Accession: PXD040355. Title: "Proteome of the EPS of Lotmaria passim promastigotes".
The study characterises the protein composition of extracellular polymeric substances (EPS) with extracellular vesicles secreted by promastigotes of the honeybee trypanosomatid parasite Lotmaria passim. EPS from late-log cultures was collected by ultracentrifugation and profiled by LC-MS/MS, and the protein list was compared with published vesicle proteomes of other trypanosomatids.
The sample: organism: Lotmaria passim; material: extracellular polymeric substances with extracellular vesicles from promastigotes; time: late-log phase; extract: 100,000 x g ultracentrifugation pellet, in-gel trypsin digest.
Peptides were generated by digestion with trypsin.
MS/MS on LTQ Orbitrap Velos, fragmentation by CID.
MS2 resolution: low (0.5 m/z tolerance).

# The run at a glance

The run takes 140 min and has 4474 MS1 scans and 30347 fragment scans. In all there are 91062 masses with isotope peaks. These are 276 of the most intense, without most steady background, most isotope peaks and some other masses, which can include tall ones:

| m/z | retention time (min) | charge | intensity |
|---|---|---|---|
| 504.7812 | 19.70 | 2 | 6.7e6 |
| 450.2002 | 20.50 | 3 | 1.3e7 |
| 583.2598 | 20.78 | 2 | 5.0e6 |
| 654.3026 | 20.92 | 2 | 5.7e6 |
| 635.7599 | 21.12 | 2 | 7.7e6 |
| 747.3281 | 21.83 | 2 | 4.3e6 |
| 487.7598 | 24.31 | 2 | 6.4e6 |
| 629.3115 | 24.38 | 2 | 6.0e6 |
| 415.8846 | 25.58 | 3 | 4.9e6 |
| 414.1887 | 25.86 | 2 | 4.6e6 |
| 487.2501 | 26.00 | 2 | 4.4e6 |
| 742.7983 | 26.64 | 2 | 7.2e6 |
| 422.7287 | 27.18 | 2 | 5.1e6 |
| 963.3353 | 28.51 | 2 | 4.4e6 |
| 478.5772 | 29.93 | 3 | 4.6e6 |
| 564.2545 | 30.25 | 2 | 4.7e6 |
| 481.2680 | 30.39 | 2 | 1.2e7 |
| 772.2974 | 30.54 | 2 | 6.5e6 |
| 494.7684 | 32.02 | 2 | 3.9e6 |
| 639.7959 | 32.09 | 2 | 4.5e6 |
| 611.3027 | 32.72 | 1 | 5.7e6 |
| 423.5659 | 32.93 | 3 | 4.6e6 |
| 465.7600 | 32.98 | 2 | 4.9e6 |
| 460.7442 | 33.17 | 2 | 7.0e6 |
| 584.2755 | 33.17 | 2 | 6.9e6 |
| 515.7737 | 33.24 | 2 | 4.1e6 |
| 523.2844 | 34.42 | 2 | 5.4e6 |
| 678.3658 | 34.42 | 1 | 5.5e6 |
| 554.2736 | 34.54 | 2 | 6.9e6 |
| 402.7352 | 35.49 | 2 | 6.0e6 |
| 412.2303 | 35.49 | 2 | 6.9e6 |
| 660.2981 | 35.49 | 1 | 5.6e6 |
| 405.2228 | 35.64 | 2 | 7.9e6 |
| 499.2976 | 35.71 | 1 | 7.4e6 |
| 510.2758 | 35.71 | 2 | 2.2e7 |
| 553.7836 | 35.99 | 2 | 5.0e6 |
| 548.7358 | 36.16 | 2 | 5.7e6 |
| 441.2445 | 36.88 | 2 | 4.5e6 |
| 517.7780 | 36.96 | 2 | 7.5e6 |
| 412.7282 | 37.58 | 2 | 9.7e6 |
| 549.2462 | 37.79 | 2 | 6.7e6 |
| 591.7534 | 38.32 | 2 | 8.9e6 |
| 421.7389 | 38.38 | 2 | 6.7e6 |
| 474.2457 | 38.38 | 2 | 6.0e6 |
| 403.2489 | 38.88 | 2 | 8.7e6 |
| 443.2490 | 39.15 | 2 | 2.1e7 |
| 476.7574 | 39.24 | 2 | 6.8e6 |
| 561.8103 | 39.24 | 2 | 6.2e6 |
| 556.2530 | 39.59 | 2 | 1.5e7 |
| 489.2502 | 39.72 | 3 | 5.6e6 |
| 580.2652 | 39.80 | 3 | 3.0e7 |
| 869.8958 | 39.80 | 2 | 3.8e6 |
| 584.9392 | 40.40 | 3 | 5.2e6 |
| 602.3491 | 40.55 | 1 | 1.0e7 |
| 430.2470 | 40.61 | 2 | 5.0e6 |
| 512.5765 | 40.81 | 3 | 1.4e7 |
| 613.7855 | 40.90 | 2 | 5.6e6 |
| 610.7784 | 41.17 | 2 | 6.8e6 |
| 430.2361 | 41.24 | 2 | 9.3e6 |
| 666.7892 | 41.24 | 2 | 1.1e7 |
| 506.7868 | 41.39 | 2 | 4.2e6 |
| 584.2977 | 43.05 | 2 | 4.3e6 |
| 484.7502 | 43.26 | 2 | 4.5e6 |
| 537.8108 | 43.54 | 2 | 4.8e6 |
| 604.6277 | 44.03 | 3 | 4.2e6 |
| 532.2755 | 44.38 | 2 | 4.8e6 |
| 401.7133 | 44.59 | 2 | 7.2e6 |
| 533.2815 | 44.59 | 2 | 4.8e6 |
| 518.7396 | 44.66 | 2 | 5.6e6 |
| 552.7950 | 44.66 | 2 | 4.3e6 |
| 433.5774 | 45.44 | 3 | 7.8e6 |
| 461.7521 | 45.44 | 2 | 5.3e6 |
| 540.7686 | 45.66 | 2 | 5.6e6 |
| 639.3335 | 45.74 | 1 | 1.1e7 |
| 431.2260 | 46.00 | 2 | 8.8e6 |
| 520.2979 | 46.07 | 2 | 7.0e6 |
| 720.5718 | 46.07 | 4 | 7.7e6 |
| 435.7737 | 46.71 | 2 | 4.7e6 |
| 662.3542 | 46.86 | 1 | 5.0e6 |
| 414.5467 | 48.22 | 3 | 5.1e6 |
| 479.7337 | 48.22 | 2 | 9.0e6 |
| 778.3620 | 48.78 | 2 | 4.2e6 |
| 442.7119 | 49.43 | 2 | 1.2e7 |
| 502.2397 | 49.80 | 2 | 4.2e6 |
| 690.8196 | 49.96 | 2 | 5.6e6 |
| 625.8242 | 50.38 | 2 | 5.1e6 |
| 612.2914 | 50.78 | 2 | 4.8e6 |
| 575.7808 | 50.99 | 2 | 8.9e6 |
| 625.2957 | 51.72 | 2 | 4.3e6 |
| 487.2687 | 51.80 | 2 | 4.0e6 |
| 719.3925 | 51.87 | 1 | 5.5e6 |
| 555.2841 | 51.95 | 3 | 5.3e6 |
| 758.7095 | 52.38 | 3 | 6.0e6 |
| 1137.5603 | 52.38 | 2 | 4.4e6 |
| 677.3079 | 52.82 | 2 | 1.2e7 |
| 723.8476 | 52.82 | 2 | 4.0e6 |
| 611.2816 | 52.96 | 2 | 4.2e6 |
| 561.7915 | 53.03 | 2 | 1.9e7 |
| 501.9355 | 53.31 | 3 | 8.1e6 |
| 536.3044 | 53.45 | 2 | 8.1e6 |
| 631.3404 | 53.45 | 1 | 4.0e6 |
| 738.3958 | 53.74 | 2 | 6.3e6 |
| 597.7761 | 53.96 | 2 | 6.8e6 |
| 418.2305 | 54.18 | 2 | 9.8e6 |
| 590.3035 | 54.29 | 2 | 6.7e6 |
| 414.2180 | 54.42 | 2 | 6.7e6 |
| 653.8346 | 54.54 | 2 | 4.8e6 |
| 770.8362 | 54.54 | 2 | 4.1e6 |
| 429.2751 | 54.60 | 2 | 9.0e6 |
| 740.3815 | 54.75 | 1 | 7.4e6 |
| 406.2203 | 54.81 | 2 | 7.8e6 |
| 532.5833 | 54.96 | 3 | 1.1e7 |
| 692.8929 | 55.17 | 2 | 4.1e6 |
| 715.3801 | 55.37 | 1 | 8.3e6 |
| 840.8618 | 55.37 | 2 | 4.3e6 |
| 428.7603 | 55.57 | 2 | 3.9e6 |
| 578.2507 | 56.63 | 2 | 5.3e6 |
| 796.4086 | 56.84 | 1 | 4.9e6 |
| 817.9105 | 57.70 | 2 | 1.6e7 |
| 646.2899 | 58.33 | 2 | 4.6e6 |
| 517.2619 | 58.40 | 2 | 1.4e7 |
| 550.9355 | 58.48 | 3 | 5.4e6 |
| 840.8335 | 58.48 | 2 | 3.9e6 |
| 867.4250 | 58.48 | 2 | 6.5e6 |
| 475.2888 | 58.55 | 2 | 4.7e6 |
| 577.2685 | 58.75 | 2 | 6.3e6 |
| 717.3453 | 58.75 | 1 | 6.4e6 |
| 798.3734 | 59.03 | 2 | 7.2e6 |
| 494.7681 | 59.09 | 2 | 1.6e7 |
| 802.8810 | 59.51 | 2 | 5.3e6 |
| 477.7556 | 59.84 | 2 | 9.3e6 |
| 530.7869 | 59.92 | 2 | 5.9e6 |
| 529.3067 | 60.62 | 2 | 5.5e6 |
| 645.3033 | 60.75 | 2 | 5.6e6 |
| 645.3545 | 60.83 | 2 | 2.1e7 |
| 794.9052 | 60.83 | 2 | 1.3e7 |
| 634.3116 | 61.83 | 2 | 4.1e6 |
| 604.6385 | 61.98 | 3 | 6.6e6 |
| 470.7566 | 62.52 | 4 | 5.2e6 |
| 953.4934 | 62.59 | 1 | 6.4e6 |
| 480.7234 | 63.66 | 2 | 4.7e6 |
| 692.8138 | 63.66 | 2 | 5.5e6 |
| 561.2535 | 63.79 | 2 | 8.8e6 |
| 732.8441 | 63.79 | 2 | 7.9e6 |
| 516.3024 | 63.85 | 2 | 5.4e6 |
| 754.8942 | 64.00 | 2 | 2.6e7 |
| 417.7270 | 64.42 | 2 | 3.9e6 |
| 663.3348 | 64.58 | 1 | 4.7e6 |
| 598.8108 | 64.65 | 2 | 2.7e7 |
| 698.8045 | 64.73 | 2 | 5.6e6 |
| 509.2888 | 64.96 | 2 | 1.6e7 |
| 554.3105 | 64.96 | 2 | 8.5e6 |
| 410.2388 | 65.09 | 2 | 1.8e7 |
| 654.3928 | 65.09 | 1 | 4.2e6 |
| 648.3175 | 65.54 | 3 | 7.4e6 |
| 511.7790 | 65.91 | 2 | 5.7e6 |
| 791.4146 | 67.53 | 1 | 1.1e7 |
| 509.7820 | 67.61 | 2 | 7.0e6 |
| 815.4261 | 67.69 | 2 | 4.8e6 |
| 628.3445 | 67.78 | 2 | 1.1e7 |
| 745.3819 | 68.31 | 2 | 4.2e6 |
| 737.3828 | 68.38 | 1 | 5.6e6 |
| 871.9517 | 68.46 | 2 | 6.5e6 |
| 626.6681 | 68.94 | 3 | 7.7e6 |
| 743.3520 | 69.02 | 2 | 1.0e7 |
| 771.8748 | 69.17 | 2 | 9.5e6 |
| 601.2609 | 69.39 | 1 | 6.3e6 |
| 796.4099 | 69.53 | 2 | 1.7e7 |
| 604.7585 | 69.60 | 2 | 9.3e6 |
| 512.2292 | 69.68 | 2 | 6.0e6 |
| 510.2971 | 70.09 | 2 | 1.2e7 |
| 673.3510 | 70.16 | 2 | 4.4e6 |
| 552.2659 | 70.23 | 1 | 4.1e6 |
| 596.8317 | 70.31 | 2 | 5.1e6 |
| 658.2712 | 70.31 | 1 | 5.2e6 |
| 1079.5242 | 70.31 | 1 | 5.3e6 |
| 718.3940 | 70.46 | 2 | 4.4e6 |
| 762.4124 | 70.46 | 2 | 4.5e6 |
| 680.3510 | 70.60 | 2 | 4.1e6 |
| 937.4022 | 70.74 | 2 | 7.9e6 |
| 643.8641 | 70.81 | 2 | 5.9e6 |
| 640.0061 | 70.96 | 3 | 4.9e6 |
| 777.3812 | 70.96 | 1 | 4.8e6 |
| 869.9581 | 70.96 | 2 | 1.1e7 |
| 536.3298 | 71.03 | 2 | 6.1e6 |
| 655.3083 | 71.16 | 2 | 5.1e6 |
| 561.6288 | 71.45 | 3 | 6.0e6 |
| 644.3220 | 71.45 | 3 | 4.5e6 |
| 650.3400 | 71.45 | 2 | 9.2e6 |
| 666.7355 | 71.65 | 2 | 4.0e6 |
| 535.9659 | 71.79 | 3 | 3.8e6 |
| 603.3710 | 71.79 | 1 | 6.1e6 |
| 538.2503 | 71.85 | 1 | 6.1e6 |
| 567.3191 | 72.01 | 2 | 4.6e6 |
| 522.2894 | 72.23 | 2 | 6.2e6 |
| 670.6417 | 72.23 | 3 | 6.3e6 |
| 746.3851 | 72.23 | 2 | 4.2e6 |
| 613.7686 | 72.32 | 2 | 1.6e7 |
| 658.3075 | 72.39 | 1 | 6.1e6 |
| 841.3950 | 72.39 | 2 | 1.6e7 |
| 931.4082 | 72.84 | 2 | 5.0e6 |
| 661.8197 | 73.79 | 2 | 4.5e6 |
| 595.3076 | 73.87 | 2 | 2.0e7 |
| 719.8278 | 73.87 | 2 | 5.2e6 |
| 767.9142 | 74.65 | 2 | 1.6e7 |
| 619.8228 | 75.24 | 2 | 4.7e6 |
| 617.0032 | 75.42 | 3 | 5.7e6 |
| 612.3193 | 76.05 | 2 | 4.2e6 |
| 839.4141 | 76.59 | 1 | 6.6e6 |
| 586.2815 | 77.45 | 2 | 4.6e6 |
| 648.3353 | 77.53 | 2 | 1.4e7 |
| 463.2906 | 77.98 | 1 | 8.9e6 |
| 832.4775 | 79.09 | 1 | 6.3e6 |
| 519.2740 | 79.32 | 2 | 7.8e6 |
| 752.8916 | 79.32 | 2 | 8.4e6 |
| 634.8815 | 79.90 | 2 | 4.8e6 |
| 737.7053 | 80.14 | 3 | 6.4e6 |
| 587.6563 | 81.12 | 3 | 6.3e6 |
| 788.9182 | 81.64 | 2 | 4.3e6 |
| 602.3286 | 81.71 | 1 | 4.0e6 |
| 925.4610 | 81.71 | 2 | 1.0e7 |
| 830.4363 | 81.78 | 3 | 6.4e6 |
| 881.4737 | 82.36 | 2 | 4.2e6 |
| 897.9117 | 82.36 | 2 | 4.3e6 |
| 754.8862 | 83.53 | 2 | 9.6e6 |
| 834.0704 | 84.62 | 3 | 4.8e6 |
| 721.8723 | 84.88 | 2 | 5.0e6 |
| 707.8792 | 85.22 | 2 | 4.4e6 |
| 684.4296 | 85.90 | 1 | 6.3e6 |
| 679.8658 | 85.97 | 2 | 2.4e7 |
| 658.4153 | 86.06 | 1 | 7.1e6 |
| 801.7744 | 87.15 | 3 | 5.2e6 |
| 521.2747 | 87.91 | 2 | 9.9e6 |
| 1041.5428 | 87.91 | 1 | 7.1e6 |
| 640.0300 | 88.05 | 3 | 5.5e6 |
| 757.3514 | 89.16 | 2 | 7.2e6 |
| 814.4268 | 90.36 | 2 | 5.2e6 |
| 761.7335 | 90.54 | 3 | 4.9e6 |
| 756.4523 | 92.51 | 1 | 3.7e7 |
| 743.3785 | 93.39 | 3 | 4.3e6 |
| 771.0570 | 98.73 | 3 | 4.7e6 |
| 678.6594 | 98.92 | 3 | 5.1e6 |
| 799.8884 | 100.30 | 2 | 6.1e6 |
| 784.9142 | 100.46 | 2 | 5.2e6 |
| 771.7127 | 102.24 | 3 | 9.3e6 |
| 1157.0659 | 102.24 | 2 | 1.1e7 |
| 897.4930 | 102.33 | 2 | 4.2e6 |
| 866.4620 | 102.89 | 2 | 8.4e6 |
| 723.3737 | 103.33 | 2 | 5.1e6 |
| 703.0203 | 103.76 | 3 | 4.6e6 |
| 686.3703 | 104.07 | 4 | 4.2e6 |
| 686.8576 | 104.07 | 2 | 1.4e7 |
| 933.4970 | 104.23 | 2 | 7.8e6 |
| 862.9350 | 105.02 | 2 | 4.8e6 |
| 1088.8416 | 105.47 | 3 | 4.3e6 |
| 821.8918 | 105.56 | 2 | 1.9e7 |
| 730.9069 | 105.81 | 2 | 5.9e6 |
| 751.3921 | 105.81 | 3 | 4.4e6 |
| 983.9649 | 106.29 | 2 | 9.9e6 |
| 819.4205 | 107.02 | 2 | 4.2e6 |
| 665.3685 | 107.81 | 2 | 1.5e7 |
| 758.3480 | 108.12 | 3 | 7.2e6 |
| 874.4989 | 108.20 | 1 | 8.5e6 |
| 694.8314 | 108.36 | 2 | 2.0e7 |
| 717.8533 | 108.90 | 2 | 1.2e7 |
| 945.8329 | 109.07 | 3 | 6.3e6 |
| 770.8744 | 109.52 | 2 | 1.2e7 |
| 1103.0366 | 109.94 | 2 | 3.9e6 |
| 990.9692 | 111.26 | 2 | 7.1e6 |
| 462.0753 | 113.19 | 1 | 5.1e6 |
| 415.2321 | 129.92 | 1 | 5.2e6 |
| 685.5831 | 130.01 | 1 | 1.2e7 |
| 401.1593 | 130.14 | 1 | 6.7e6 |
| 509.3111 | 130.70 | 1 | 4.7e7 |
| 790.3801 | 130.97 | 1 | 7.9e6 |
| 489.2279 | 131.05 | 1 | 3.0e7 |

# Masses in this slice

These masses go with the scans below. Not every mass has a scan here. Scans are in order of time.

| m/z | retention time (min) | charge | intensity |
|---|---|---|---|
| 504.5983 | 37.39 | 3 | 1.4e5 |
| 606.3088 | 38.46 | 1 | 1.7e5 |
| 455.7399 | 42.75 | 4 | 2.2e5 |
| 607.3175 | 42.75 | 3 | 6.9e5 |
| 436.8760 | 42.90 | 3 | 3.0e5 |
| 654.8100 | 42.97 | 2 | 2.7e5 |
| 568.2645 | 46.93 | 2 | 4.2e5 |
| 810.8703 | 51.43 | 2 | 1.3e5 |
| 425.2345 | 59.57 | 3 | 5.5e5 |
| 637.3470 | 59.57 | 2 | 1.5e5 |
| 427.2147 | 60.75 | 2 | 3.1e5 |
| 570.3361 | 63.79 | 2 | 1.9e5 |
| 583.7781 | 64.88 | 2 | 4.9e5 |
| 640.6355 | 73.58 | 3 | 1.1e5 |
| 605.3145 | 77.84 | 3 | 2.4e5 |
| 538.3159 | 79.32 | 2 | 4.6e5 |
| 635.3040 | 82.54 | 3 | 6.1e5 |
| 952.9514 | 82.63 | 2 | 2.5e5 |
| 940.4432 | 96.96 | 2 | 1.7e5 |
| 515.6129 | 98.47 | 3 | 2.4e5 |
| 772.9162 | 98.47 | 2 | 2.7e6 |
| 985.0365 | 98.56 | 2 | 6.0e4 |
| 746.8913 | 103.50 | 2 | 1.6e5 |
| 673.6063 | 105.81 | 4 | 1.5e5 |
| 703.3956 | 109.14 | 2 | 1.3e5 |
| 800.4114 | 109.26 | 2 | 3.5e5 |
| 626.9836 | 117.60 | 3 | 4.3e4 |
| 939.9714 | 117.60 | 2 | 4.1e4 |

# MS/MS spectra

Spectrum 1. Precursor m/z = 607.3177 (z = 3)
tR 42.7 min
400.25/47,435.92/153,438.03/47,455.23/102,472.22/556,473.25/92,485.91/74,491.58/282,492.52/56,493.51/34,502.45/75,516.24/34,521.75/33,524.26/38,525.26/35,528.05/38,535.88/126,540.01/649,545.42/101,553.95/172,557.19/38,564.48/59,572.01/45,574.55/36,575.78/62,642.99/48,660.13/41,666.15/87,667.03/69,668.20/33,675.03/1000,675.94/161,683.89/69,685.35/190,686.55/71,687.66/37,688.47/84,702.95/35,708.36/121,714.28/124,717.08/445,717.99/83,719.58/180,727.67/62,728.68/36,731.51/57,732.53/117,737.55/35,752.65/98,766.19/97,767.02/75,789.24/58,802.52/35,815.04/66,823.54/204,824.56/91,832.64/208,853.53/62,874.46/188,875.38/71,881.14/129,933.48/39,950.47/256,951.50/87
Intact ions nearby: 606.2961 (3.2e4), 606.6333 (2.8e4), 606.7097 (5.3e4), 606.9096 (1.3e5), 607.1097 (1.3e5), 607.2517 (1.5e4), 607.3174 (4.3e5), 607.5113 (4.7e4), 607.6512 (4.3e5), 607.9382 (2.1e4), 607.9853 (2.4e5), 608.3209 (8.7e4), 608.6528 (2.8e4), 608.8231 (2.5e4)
Sequence: RSLDIERPSYTNVNR (0.99)
Marked peaks: 766.19 -> y6; 950.47 -> y8; 553.95 -> y9^2+; 675.03 -> y11^2+; 732.53 -> y12^2+; 832.64 -> y14^2+; 472.22 -> b4; 714.28 -> b6; 435.92 -> b7^2+; 717.08 -> b12^2+; 455.23 -> b4-NH3; 823.54 -> b14^2+ or y14-H2O^2+; 473.25 -> b4 13C; 951.50 -> y8 13C

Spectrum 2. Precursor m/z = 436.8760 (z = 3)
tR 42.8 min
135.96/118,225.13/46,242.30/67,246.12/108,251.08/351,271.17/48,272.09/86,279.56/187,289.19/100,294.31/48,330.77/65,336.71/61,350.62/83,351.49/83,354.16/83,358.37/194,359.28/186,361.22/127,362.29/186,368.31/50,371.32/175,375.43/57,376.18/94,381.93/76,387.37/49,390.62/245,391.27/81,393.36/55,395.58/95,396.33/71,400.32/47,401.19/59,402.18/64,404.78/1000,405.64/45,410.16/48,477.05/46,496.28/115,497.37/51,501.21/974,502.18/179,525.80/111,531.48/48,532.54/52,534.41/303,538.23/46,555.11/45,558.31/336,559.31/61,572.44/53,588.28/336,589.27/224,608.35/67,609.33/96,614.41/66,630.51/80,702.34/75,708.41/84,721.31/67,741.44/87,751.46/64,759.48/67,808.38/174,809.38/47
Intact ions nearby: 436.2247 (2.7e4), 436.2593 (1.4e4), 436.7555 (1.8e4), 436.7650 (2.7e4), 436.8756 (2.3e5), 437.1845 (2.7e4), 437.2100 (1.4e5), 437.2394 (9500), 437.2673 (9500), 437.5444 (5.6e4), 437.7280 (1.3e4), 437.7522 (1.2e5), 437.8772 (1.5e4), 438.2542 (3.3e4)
Sequence: KIWC[Carbamidomethyl]YGPDNR (0.99)
Marked peaks: 289.19 -> y2; 501.21 -> y4; 251.08 -> y4^2+; 558.31 -> y5; 279.56 -> y5^2+; 721.31 -> y6; 361.22 -> y6^2+; 534.41 -> y8^2+; 588.28 -> b4; 751.46 -> b5; 376.18 -> b5^2+; 808.38 -> b6; 404.78 -> b6^2+; 272.09 -> y2-NH3; 225.13 -> b2-NH3; 400.32 -> a3; 135.96 -> immonium Y; 502.18 -> y4 13C; 559.31 -> y5 13C; 809.38 -> b6 13C

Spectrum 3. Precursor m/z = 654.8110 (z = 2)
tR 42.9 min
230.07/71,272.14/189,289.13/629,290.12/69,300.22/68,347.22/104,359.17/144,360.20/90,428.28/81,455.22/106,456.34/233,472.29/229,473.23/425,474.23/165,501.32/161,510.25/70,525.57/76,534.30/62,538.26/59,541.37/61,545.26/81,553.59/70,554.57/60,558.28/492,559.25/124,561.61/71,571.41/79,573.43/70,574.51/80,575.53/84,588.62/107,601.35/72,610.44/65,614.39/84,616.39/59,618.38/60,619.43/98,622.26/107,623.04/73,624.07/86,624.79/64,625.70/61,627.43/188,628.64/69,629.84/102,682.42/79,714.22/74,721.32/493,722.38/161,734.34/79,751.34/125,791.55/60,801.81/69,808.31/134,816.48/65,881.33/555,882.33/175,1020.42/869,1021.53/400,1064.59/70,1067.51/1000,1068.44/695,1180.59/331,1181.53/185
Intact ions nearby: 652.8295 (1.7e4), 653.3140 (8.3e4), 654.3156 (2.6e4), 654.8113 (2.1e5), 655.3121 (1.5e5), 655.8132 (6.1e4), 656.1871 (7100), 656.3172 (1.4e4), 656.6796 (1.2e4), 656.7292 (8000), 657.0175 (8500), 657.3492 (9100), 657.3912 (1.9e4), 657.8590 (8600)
The same neutral mass as scan 2, at another charge and at about the same time. The peaks in common include scan 2's b5, b6, y2, y4, y5, y6 and y8^2+.
Sequence: KIWC[Carbamidomethyl]YGPDNR (0.99)
Marked peaks: 289.13 -> y2; 501.32 -> y4; 558.28 -> y5; 721.32 -> y6; 881.33 -> y7; 1067.51 -> y8; 534.30 -> y8^2+; 1180.59 -> y9; 428.28 -> b3; 751.34 -> b5; 808.31 -> b6; 1020.42 -> b8; 272.14 -> y2-NH3; 571.41 -> b4-NH3; 734.34 -> b5-NH3; 559.25 -> y5 13C; 722.38 -> y6 13C; 882.33 -> y7 13C; 1021.53 -> b8 13C; 1068.44 -> y8 13C; 1181.53 -> y9 13C

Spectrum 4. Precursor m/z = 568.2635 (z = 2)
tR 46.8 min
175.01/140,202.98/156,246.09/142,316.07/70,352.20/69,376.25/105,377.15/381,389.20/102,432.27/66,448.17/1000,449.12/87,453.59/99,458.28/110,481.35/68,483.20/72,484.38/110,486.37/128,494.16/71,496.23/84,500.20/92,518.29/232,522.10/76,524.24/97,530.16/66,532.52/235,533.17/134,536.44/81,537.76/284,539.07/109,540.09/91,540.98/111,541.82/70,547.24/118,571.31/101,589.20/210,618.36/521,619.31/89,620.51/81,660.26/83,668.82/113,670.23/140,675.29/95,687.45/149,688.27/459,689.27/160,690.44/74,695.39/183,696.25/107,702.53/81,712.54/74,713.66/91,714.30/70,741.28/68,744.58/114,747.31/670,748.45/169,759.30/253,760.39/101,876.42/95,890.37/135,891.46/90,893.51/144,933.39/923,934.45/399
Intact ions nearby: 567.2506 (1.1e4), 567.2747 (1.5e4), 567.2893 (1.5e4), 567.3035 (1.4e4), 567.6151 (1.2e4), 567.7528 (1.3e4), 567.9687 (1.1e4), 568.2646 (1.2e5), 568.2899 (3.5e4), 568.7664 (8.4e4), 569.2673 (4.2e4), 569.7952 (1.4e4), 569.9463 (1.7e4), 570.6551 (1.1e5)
Sequence: AMGEEAVAMAR (0.99)
Marked peaks: 246.09 -> y2; 377.15 -> y3; 448.17 -> y4; 547.24 -> y5; 618.36 -> y6; 747.31 -> y7; 876.42 -> y8; 933.39 -> y9; 202.98 -> b2; 389.20 -> b4; 518.29 -> b5; 589.20 -> b6; 688.27 -> b7; 759.30 -> b8; 890.37 -> b9; 530.16 -> y5-NH3; 500.20 -> b5-H2O; 670.23 -> b7-H2O; 741.28 -> b8-H2O; 660.26 -> a7; 175.01 -> a2 or y1; 449.12 -> y4 13C; 619.31 -> y6 13C; 689.27 -> b7 13C; 748.45 -> y7 13C; 760.39 -> b8 13C; 891.46 -> b9 13C; 934.45 -> y9 13C

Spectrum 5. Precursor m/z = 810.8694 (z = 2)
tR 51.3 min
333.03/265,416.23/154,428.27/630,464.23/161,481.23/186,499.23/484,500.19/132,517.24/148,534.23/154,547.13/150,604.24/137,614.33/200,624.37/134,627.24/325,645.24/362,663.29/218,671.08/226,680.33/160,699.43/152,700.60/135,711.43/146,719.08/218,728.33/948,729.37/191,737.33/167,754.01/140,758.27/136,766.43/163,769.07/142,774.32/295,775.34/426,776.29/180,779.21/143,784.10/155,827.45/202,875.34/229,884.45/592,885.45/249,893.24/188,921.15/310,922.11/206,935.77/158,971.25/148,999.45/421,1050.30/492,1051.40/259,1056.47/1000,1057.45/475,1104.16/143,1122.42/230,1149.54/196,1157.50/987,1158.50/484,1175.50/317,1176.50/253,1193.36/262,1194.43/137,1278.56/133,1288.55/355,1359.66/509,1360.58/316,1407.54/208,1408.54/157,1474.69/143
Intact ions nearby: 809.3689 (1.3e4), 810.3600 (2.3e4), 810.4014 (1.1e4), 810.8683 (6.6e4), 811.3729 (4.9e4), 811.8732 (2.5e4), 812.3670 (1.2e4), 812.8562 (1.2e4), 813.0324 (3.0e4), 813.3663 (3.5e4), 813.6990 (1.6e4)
Sequence: TC[Carbamidomethyl]AMTGDGVNDAPALK (0.99)
Marked peaks: 428.27 -> y4; 499.23 -> y5; 614.33 -> y6; 728.33 -> y7; 827.45 -> y8; 884.45 -> y9; 999.45 -> y10; 1056.47 -> y11; 1157.50 -> y12; 1288.55 -> y13; 645.24 -> y13^2+; 1359.66 -> y14; 680.33 -> y14^2+; 333.03 -> b3; 464.23 -> b4; 737.33 -> b7; 893.24 -> b9; 1122.42 -> b11; 1193.36 -> b12; 1474.69 -> b15; 481.23 -> y5-H2O; 547.13 -> b5-H2O; 604.24 -> b6-H2O; 875.34 -> b9-H2O; 500.19 -> y5 13C; 729.37 -> y7 13C; 885.45 -> y9 13C; 1057.45 -> y11 13C; 1158.50 -> y12 13C; 1194.43 -> b12 13C; 1360.58 -> y14 13C

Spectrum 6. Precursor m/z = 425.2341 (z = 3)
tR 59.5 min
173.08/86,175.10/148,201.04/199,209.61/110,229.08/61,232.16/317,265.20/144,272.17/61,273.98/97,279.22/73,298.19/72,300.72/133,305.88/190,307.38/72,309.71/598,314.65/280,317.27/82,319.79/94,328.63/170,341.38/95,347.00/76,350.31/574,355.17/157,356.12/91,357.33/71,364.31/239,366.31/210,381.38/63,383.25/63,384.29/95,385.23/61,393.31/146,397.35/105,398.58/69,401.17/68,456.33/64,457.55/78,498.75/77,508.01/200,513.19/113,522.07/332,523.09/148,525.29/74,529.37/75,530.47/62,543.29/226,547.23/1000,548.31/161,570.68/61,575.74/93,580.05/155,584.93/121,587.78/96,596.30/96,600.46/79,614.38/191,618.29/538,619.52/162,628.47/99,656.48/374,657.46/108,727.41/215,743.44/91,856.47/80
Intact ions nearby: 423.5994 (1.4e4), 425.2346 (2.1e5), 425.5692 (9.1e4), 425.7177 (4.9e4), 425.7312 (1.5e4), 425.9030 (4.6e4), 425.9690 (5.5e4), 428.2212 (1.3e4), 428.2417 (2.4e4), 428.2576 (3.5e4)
Sequence: VKDISLAEWGR (0.99)
Marked peaks: 175.10 -> y1; 232.16 -> y2; 209.61 -> y3^2+; 547.23 -> y4; 618.29 -> y5; 309.71 -> y5^2+; 366.31 -> y6^2+; 587.78 -> y10^2+; 456.33 -> b4; 543.29 -> b5; 272.17 -> b5^2+; 656.48 -> b6; 328.63 -> b6^2+; 727.41 -> b7; 364.31 -> b7^2+; 856.47 -> b8; 522.07 -> b9^2+; 525.29 -> b5-H2O; 319.79 -> b6-H2O^2+; 355.17 -> b7-H2O^2+; 548.31 -> y4 13C; 657.46 -> b6 13C

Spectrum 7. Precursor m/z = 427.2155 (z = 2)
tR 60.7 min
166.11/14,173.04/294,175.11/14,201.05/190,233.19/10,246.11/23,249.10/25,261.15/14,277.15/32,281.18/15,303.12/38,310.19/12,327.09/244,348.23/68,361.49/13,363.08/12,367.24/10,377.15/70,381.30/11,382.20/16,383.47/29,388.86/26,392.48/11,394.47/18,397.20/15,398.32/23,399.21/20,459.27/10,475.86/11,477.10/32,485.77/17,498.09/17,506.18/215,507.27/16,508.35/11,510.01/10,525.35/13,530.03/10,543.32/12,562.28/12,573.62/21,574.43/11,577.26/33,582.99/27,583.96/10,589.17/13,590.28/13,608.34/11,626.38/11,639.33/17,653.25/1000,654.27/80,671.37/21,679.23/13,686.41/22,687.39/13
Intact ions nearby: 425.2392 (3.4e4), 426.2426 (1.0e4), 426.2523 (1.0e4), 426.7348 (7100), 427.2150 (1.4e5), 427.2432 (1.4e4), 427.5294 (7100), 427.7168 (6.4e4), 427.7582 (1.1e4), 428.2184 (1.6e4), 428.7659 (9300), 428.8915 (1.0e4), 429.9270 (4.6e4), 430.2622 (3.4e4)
Sequence: SLFEMAR (0.99)
Marked peaks: 246.11 -> y2; 377.15 -> y3; 506.18 -> y4; 653.25 -> y5; 327.09 -> y5^2+; 201.05 -> b2; 348.23 -> b3; 477.10 -> b4; 173.04 -> a2; 507.27 -> y4 13C; 654.27 -> y5 13C

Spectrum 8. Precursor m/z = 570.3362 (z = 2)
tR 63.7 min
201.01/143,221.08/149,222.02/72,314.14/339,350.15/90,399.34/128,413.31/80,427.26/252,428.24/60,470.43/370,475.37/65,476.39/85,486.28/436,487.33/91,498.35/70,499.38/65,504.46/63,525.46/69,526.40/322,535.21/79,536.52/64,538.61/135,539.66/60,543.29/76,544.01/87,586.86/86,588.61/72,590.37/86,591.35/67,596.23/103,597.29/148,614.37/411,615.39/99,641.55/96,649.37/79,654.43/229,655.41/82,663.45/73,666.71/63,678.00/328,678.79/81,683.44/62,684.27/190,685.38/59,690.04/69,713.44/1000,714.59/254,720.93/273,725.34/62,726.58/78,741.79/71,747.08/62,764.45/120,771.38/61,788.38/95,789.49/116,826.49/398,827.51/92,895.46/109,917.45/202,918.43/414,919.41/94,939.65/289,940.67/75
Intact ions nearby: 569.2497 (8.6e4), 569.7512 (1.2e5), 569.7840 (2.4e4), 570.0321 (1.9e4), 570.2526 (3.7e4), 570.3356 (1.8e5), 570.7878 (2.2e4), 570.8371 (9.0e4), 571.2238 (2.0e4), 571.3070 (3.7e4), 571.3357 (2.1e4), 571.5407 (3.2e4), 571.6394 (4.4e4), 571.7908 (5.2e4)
Sequence: AELIVQPELK (0.95)
Marked peaks: 486.28 -> y4; 614.37 -> y5; 713.44 -> y6; 826.49 -> y7; 939.65 -> y8; 470.43 -> y8^2+; 201.01 -> b2; 314.14 -> b3; 427.26 -> b4; 526.40 -> b5; 654.43 -> b6; 597.29 -> y5-NH3; 399.34 -> a4; 498.35 -> a5; 428.24 -> b4 13C; 487.33 -> y4 13C; 615.39 -> y5 13C; 655.41 -> b6 13C; 714.59 -> y6 13C; 827.51 -> y7 13C; 940.67 -> y8 13C

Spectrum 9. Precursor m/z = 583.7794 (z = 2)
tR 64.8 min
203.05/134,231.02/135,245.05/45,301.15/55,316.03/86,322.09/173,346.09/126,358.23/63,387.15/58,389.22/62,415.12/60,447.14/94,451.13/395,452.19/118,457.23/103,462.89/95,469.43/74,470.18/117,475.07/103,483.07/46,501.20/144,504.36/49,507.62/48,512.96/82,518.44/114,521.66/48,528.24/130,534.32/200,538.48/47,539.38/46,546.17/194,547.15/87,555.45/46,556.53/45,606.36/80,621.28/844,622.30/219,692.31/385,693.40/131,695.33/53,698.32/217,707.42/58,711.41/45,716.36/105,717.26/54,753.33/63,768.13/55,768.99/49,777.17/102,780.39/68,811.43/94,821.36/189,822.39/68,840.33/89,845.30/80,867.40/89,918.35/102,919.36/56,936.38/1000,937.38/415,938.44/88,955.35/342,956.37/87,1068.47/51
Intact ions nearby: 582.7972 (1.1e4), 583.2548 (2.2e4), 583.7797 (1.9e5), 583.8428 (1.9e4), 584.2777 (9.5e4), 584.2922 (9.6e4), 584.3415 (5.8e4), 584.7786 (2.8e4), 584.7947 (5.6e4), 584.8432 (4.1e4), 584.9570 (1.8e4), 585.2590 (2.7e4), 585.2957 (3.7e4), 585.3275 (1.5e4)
Sequence: VMDEAGLEFR (0.99)
Marked peaks: 322.09 -> y2; 451.13 -> y3; 621.28 -> y5; 692.31 -> y6; 821.36 -> y7; 936.38 -> y8; 534.32 -> y9^2+; 231.02 -> b2; 346.09 -> b3; 475.07 -> b4; 546.17 -> b5; 716.36 -> b7; 845.30 -> b8; 918.35 -> y8-H2O; 457.23 -> b4-H2O; 528.24 -> b5-H2O; 698.32 -> b7-H2O; 203.05 -> a2; 447.14 -> a4; 452.19 -> y3 13C; 547.15 -> b5 13C; 622.30 -> y5 13C; 693.40 -> y6 13C; 717.26 -> b7 13C; 822.39 -> y7 13C; 937.38 -> y8 13C

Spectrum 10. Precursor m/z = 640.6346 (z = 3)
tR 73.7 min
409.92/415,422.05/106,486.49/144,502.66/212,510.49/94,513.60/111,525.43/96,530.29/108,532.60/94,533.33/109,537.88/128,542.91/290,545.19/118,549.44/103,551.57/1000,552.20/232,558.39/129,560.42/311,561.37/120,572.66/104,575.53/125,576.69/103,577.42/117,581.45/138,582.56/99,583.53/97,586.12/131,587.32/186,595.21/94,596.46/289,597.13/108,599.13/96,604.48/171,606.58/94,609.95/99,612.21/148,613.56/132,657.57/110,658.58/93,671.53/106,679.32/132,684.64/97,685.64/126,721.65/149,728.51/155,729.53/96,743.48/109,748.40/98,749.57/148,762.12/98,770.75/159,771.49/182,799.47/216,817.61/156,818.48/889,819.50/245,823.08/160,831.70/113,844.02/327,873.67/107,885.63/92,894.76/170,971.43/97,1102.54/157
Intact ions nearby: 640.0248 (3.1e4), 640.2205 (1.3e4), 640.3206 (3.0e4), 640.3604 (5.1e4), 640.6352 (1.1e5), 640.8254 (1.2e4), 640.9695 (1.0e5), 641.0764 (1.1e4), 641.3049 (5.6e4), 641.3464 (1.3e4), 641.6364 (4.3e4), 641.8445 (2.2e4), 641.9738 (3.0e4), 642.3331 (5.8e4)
Sequence: HM[Oxidation]GMIAADQMPGLQFTR (0.50); HMGM[Oxidation]IAADQMPGLQFTR (0.45)
These differ only in where the modification sits.
Marked peaks under the best match: 551.57 -> y4; 721.65 -> y6; 409.92 -> y7^2+; 597.13 -> y10^2+; 657.57 -> b6; 728.51 -> b7; 971.43 -> b9; 486.49 -> b9^2+; 1102.54 -> b10; 552.20 -> b10^2+; 685.64 -> b13^2+; 749.57 -> b14^2+; 823.08 -> b15^2+; 873.67 -> b16^2+; 818.48 -> y7 or y15^2+; 729.53 -> b7 13C

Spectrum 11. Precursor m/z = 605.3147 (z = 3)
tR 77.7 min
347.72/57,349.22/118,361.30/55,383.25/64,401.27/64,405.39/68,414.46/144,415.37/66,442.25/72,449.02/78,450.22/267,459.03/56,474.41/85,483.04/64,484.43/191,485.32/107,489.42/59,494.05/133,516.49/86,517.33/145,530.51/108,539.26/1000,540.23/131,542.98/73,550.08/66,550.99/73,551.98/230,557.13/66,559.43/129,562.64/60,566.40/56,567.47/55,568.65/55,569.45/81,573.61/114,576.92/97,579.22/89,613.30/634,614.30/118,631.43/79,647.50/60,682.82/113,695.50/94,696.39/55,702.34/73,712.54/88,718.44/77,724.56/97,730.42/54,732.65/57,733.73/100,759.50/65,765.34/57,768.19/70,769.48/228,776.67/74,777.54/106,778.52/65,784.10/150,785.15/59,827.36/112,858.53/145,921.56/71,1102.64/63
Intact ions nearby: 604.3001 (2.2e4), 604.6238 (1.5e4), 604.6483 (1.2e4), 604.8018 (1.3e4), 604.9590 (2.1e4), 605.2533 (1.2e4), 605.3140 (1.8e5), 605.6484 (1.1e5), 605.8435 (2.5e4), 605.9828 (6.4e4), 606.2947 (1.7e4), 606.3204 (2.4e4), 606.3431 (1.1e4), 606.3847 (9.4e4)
Sequence: KILEFAGVEDVYTSSR (0.99)
Marked peaks: 349.22 -> y3; 450.22 -> y4; 613.30 -> y5; 827.36 -> y7; 414.46 -> y7^2+; 730.42 -> y13^2+; 484.43 -> b4; 631.43 -> b5; 702.34 -> b6; 759.50 -> b7; 858.53 -> b8; 1102.64 -> b10; 551.98 -> b10^2+; 682.82 -> b12^2+; 733.73 -> b13^2+; 724.56 -> b13-H2O^2+; 614.30 -> y5 13C

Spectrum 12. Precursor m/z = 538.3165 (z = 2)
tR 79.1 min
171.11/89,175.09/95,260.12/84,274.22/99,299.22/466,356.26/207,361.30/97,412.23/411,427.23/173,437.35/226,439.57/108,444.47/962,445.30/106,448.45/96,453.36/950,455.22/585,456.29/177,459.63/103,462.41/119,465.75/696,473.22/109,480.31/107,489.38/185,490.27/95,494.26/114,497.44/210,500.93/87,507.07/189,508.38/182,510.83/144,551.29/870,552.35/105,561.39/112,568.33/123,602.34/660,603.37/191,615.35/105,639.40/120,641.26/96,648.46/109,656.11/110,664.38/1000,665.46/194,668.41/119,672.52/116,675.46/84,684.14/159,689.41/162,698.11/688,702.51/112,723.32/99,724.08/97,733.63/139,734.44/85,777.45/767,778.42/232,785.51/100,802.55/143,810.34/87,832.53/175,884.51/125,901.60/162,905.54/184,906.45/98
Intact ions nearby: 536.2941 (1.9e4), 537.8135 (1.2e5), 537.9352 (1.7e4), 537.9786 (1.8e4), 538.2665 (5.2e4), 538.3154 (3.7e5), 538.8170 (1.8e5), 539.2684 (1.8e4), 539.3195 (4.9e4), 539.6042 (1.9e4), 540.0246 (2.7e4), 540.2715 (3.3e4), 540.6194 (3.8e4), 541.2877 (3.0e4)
Sequence: GIQILNYVR (0.99)
Marked peaks: 175.09 -> y1; 274.22 -> y2; 437.35 -> y3; 551.29 -> y4; 664.38 -> y5; 777.45 -> y6; 905.54 -> y7; 453.36 -> y7^2+; 171.11 -> b2; 299.22 -> b3; 412.23 -> b4; 639.40 -> b6; 802.55 -> b7; 901.60 -> b8; 884.51 -> b8-NH3; 552.35 -> y4 13C; 665.46 -> y5 13C; 778.42 -> y6 13C; 906.45 -> y7 13C

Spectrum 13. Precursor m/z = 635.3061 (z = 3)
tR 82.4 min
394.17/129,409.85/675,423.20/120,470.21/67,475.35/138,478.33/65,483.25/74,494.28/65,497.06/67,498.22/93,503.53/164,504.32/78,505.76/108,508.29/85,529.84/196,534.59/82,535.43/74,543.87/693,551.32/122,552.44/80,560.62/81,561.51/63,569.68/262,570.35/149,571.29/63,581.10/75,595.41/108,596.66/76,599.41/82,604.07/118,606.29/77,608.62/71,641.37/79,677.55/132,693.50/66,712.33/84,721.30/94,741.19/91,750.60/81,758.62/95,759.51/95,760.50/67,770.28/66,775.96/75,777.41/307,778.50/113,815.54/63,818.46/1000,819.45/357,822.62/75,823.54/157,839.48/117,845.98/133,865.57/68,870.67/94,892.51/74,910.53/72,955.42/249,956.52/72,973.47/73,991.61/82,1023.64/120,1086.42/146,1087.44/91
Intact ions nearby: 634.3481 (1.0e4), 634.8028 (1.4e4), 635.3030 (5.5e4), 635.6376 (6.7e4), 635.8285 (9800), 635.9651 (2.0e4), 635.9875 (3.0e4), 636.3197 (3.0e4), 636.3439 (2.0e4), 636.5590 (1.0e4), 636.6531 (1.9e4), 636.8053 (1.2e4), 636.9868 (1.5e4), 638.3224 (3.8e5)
Sequence: HMGMIAADQMPGLQFTR (0.99)
Marked peaks: 423.20 -> y3; 551.32 -> y4; 721.30 -> y6; 818.46 -> y7; 409.85 -> y7^2+; 475.35 -> y8^2+; 570.35 -> b5; 641.37 -> b6; 712.33 -> b7; 955.42 -> b9; 478.33 -> b9^2+; 1086.42 -> b10; 543.87 -> b10^2+; 677.55 -> b13^2+; 865.57 -> b16^2+; 571.29 -> b5 13C; 819.45 -> y7 13C; 956.52 -> b9 13C; 1087.44 -> b10 13C

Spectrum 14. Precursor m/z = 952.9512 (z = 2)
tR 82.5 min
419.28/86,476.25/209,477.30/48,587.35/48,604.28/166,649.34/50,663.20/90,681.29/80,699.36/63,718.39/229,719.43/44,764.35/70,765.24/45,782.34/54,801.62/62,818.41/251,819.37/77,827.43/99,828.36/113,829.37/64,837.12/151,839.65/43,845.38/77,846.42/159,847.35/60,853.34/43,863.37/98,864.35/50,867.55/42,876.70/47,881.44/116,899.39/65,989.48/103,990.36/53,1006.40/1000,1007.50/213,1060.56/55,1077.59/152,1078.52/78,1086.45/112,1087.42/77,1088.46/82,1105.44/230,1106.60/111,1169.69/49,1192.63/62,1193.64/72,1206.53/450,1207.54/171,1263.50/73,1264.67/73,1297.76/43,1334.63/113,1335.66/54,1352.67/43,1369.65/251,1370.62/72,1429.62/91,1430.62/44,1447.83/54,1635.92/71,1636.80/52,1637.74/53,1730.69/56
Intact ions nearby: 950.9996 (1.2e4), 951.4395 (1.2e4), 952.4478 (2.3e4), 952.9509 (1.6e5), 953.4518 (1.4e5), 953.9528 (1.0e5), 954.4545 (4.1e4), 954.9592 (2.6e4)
Sequence: HMGMIAADQMPGLQFTR picked at isotope +1 (0.90)
Marked peaks: 818.41 -> y7; 1077.59 -> y9; 1192.63 -> y10; 1263.50 -> y11; 1334.63 -> y12; 1447.83 -> y13; 1635.92 -> y15; 827.43 -> b8; 1086.45 -> b10; 1060.56 -> y9-NH3; 819.37 -> y7 13C; 1078.52 -> y9 13C; 1087.42 -> b10 13C; 1636.80 -> y15 13C

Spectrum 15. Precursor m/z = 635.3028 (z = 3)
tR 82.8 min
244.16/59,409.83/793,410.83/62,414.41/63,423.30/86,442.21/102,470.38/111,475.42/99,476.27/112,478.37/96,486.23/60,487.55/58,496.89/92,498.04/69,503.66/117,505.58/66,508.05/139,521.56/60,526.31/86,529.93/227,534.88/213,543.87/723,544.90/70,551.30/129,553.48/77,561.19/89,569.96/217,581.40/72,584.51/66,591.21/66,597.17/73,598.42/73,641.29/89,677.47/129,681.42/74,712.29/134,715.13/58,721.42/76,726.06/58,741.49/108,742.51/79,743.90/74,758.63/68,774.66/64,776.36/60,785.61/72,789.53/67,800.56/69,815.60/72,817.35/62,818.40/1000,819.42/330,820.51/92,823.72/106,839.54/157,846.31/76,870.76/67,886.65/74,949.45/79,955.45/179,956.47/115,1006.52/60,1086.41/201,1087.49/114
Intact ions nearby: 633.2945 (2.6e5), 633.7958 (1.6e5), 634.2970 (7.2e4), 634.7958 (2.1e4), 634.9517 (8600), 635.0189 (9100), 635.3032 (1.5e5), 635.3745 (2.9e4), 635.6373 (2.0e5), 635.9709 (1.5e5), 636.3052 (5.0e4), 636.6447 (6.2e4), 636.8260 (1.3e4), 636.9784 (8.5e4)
The same precursor as scan 13 and at about the same time. Shared peaks include scan 13's b10^2+, b13^2+, y3, y4, y6, y7, y7^2+ and y8^2+.
Sequence: HMGMIAADQMPGLQFTR (0.99)
Marked peaks: 423.30 -> y3; 551.30 -> y4; 721.42 -> y6; 818.40 -> y7; 409.83 -> y7^2+; 949.45 -> y8; 475.42 -> y8^2+; 641.29 -> b6; 712.29 -> b7; 955.45 -> b9; 478.37 -> b9^2+; 1086.41 -> b10; 543.87 -> b10^2+; 677.47 -> b13^2+; 741.49 -> b14^2+; 534.88 -> b10-H2O^2+; 819.42 -> y7 13C; 956.47 -> b9 13C; 1087.49 -> b10 13C

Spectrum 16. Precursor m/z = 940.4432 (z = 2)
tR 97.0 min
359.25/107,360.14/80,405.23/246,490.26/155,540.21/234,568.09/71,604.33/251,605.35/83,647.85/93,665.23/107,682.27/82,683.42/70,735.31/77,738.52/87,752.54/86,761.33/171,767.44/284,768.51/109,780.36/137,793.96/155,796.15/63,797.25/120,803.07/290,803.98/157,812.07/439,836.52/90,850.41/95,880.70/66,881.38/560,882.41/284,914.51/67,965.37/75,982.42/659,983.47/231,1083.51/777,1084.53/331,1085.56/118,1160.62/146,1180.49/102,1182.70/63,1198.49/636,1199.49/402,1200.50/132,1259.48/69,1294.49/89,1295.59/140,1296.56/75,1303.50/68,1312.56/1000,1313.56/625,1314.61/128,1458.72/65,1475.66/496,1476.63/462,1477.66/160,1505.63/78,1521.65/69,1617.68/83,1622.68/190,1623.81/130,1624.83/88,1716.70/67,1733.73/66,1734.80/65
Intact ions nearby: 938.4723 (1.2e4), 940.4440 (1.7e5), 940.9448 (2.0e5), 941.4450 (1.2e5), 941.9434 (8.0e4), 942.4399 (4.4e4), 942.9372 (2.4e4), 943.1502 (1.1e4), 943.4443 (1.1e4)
Sequence: WAFYNDTTNYQMVVK (0.99)
Marked peaks: 604.33 -> y5; 767.44 -> y6; 881.38 -> y7; 982.42 -> y8; 1083.51 -> y9; 1198.49 -> y10; 1312.56 -> y11; 1475.66 -> y12; 738.52 -> y12^2+; 1622.68 -> y13; 812.07 -> y13^2+; 405.23 -> b3; 568.09 -> b4; 682.27 -> b5; 797.25 -> b6; 1733.73 -> b14; 965.37 -> y8-NH3; 1180.49 -> y10-H2O; 1294.49 -> y11-H2O; 1295.59 -> y11-NH3; 647.85 -> y11-H2O^2+; 1458.72 -> y12-NH3; 803.07 -> y13-H2O^2+; 665.23 -> b5-NH3; 780.36 -> b6-NH3; 1259.48 -> b10-NH3; 1617.68 -> b13-NH3; 1716.70 -> b14-NH3; 540.21 -> a4; 605.35 -> y5 13C; 768.51 -> y6 13C; 882.41 -> y7 13C; 983.47 -> y8 13C; 1084.53 -> y9 13C; 1199.49 -> y10 13C; 1296.56 -> y11-NH3 13C; 1313.56 -> y11 13C; 1476.63 -> y12 13C; 1623.81 -> y13 13C; 1734.80 -> b14 13C

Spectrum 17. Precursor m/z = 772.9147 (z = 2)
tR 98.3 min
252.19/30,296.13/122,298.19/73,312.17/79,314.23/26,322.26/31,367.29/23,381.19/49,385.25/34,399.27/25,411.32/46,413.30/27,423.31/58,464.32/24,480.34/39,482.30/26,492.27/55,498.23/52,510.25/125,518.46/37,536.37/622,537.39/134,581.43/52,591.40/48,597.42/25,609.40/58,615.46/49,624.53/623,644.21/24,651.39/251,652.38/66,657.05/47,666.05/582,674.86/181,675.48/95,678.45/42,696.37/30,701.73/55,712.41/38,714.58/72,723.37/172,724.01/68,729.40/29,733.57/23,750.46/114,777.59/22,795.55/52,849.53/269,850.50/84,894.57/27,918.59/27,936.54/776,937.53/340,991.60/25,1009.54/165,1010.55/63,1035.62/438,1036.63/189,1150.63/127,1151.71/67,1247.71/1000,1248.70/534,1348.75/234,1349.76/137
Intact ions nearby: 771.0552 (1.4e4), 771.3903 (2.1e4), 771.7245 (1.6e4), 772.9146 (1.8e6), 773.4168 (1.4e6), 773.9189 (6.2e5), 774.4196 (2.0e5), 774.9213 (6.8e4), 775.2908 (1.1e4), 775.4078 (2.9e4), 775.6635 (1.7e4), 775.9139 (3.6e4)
Sequence: VPTPDVSVVDLTFR (0.99)
Marked peaks: 322.26 -> y2; 423.31 -> y3; 536.37 -> y4; 651.39 -> y5; 750.46 -> y6; 849.53 -> y7; 936.54 -> y8; 1035.62 -> y9; 1150.63 -> y10; 1247.71 -> y11; 624.53 -> y11^2+; 1348.75 -> y12; 674.86 -> y12^2+; 723.37 -> y13^2+; 298.19 -> b3; 510.25 -> b5; 609.40 -> b6; 696.37 -> b7; 795.55 -> b8; 894.57 -> b9; 1009.54 -> b10; 918.59 -> y8-H2O; 666.05 -> y12-H2O^2+; 492.27 -> b5-H2O; 591.40 -> b6-H2O; 678.45 -> b7-H2O; 777.59 -> b8-H2O; 991.60 -> b10-H2O; 367.29 -> a4; 482.30 -> a5; 581.43 -> a6; 537.39 -> y4 13C; 652.38 -> y5 13C; 850.50 -> y7 13C; 937.53 -> y8 13C; 1010.55 -> b10 13C; 1036.63 -> y9 13C; 1151.71 -> y10 13C; 1248.70 -> y11 13C; 1349.76 -> y12 13C

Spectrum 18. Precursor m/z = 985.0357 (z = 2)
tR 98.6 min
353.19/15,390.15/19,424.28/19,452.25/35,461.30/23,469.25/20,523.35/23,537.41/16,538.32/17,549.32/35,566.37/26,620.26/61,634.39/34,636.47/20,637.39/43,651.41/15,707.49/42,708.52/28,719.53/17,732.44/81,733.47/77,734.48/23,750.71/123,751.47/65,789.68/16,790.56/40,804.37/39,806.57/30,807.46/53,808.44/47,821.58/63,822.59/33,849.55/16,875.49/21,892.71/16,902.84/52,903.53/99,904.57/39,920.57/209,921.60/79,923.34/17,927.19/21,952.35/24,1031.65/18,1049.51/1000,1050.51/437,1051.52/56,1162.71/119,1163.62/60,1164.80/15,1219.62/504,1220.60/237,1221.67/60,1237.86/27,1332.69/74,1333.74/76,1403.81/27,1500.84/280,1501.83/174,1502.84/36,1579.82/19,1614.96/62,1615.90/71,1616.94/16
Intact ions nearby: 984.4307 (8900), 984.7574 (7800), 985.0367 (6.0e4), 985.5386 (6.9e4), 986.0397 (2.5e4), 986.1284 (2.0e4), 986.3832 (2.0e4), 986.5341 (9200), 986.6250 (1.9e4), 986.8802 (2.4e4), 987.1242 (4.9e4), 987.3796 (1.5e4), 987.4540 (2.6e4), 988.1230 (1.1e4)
Sequence: ALAVNPALGLPGYSALAGGEK (0.99)
Marked peaks: 461.30 -> y5; 952.35 -> y10; 1049.51 -> y11; 1162.71 -> y12; 1219.62 -> y13; 1332.69 -> y14; 1403.81 -> y15; 1500.84 -> y16; 1614.96 -> y17; 469.25 -> b5; 566.37 -> b6; 637.39 -> b7; 807.46 -> b9; 920.57 -> b10; 1237.86 -> b13; 452.25 -> b5-NH3; 549.32 -> b6-NH3; 620.26 -> b7-NH3; 790.56 -> b9-NH3; 903.53 -> b10-NH3; 732.44 -> y8 or b8-H2O; 750.71 -> y16^2+ or b8; 904.57 -> b10-NH3 13C; 921.60 -> b10 13C; 1050.51 -> y11 13C; 1163.62 -> y12 13C; 1220.60 -> y13 13C; 1333.74 -> y14 13C; 1501.83 -> y16 13C; 1615.90 -> y17 13C

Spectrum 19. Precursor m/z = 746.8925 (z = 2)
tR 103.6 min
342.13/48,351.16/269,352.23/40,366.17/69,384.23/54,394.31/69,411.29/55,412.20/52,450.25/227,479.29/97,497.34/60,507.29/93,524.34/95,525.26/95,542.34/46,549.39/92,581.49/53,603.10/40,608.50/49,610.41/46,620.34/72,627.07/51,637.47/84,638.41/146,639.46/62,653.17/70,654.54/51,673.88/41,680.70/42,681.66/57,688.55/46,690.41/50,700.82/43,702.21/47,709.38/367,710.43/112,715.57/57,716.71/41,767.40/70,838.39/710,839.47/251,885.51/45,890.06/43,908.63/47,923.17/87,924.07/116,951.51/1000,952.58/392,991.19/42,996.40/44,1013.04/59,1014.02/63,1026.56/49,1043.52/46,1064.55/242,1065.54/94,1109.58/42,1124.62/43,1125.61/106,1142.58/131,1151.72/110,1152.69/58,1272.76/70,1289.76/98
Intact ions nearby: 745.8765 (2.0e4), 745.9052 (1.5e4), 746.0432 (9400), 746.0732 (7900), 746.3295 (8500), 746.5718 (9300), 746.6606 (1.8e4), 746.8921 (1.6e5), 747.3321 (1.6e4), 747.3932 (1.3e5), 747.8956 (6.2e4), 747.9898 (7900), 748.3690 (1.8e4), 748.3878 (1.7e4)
Sequence: LGGNSLLEC[Carbamidomethyl]VVFGK (0.99)
Marked peaks: 351.16 -> y3; 450.25 -> y4; 549.39 -> y5; 709.38 -> y6; 838.39 -> y7; 951.51 -> y8; 1064.55 -> y9; 1151.72 -> y10; 690.41 -> y13^2+; 342.13 -> b4; 542.34 -> b6; 1043.52 -> b10; 1142.58 -> b11; 1289.76 -> b12; 411.29 -> b5-H2O; 524.34 -> b6-H2O; 525.26 -> b6-NH3; 637.47 -> b7-H2O; 638.41 -> b7-NH3; 767.40 -> b8-NH3; 1026.56 -> b10-NH3; 1124.62 -> b11-H2O; 1125.61 -> b11-NH3; 352.23 -> y3 13C; 639.46 -> b7-NH3 13C; 710.43 -> y6 13C; 839.47 -> y7 13C; 952.58 -> y8 13C; 1065.54 -> y9 13C; 1152.69 -> y10 13C

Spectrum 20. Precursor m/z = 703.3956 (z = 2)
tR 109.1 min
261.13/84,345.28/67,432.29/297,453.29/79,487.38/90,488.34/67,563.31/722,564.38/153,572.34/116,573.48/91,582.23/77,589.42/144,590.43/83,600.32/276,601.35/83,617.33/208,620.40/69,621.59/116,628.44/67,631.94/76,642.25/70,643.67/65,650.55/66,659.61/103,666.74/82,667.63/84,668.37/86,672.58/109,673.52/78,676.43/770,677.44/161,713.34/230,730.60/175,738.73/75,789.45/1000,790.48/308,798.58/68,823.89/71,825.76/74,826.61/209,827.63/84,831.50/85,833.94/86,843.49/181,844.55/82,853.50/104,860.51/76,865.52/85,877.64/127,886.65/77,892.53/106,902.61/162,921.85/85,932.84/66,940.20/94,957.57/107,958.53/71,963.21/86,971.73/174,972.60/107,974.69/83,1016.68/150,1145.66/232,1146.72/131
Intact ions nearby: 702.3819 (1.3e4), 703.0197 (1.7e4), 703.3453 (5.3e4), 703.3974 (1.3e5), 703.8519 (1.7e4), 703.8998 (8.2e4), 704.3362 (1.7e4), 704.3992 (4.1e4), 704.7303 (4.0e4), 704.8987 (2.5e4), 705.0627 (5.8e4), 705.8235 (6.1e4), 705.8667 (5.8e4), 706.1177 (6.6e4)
Sequence: FLENLLIMSAVR (0.99)
Marked peaks: 345.28 -> y3; 432.29 -> y4; 563.31 -> y5; 676.43 -> y6; 789.45 -> y7; 902.61 -> y8; 1016.68 -> y9; 1145.66 -> y10; 261.13 -> b2; 617.33 -> b5; 843.49 -> b7; 974.69 -> b8; 600.32 -> b5-NH3; 713.34 -> b6-NH3; 957.57 -> b8-NH3; 589.42 -> a5; 564.38 -> y5 13C; 601.35 -> b5-NH3 13C; 677.44 -> y6 13C; 790.48 -> y7 13C; 844.55 -> b7 13C; 958.53 -> b8-NH3 13C; 1146.72 -> y10 13C

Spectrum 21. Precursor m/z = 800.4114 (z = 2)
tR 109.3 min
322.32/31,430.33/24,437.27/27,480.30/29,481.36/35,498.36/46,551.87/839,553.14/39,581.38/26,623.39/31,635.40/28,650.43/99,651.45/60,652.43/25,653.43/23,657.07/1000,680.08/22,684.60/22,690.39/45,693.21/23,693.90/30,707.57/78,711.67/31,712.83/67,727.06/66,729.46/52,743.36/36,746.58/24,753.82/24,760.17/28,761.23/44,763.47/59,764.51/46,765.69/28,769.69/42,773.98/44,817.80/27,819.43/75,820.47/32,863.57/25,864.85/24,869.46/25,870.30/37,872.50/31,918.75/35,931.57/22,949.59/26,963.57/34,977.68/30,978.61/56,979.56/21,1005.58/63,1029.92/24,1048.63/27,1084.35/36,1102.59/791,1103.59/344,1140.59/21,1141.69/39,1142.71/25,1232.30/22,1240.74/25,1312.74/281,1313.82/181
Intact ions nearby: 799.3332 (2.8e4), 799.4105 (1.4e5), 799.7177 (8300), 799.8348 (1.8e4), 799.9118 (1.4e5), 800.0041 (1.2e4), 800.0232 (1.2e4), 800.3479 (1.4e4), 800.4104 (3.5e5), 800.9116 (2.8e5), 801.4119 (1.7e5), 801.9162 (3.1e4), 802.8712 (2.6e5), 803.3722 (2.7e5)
Sequence: WTPLPSVEEMLAAR (0.99)
Marked peaks: 430.33 -> y4; 690.39 -> y6; 819.43 -> y7; 1005.58 -> y9; 1102.59 -> y10; 551.87 -> y10^2+; 1312.74 -> y12; 657.07 -> y12^2+; 498.36 -> b4; 480.30 -> b4-H2O; 763.47 -> b7-H2O; 820.47 -> y7 13C; 1103.59 -> y10 13C; 1313.82 -> y12 13C

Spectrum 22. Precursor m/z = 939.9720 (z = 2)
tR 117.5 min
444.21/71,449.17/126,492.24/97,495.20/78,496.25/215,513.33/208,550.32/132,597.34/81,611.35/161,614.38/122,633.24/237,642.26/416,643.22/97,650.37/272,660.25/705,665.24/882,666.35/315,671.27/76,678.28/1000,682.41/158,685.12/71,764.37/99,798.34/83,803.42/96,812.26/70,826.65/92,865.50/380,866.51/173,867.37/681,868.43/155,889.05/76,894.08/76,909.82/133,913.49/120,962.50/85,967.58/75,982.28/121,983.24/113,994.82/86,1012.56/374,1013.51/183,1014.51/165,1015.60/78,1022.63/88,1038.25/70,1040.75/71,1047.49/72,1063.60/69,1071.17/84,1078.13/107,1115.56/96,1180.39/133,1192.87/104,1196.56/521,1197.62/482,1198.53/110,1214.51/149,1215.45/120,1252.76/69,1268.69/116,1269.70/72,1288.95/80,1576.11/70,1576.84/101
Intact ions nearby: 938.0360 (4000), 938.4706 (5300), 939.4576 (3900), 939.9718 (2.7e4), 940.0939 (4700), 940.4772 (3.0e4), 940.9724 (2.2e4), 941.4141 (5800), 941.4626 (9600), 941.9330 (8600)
Sequence: [Acetyl]-AAAQQVANAFTVDFVER (0.99)
Marked peaks: 550.32 -> y4; 665.24 -> y5; 764.37 -> y6; 865.50 -> y7; 1012.56 -> y8; 1197.62 -> y10; 1268.69 -> y11; 611.35 -> b6; 682.41 -> b7; 867.37 -> b9; 1115.56 -> b11; 1214.51 -> b12; 803.42 -> y14-H2O^2+; 495.20 -> b5-NH3; 1196.56 -> b12-H2O; 666.35 -> y5 13C; 866.51 -> y7 13C; 868.43 -> b9 13C; 1013.51 -> y8 13C; 1198.53 -> y10 13C; 1215.45 -> b12 13C; 1269.70 -> y11 13C

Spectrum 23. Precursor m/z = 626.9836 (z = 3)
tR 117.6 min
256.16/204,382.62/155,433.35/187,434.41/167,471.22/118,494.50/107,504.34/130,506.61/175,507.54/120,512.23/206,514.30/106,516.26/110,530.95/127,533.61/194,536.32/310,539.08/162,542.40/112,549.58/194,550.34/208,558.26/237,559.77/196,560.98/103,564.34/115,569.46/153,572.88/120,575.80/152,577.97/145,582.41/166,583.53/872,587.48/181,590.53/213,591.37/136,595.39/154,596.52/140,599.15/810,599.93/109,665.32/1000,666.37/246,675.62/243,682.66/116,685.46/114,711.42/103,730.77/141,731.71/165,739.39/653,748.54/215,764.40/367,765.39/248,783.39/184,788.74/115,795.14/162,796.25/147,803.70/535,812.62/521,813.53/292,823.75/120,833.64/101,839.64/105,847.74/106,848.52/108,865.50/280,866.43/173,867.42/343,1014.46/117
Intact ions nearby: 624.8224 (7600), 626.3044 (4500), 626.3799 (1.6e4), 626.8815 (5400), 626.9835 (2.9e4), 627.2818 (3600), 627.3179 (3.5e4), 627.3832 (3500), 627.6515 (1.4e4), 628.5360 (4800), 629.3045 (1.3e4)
The same neutral mass as scan 22, at another charge and at about the same time. Recurring here: scan 22's b9, y4, y5, y6 and y7.
Sequence: [Acetyl]-AAAQQVANAFTVDFVER (0.99)
Marked peaks: 550.34 -> y4; 665.32 -> y5; 764.40 -> y6; 865.50 -> y7; 433.35 -> y7^2+; 542.40 -> y9^2+; 748.54 -> y13^2+; 812.62 -> y14^2+; 256.16 -> b3; 512.23 -> b5; 867.42 -> b9; 1014.46 -> b10; 558.26 -> b11^2+; 599.15 -> y10^2+ or b12-H2O^2+; 666.37 -> y5 13C; 866.43 -> y7 13C

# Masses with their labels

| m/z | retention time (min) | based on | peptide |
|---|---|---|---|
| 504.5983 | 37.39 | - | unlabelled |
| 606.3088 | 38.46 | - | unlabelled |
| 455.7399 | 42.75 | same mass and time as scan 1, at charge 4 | RSLDIERPSYTNVNR |
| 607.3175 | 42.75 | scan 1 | RSLDIERPSYTNVNR |
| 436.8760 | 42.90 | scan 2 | KIWC[Carbamidomethyl]YGPDNR |
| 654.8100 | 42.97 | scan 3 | KIWC[Carbamidomethyl]YGPDNR |
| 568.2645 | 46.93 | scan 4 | AMGEEAVAMAR |
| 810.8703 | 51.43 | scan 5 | TC[Carbamidomethyl]AMTGDGVNDAPALK |
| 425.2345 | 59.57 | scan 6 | VKDISLAEWGR |
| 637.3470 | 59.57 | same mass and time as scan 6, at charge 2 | VKDISLAEWGR |
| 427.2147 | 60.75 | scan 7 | SLFEMAR |
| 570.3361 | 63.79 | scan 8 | AELIVQPELK |
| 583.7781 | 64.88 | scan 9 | VMDEAGLEFR |
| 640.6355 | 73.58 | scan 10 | HM[Oxidation]GMIAADQMPGLQFTR (site uncertain) |
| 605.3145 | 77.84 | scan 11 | KILEFAGVEDVYTSSR |
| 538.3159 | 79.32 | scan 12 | GIQILNYVR |
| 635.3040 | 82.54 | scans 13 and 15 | HMGMIAADQMPGLQFTR |
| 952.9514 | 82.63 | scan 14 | HMGMIAADQMPGLQFTR picked at isotope +1 |
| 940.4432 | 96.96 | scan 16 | WAFYNDTTNYQMVVK |
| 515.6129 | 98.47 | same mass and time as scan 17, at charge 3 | VPTPDVSVVDLTFR |
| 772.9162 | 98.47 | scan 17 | VPTPDVSVVDLTFR |
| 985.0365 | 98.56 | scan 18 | ALAVNPALGLPGYSALAGGEK |
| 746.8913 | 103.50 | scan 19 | LGGNSLLEC[Carbamidomethyl]VVFGK |
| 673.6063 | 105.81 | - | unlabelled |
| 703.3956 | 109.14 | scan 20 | FLENLLIMSAVR |
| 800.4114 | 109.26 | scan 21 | WTPLPSVEEMLAAR |
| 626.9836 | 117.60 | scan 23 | [Acetyl]-AAAQQVANAFTVDFVER |
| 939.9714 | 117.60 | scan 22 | [Acetyl]-AAAQQVANAFTVDFVER |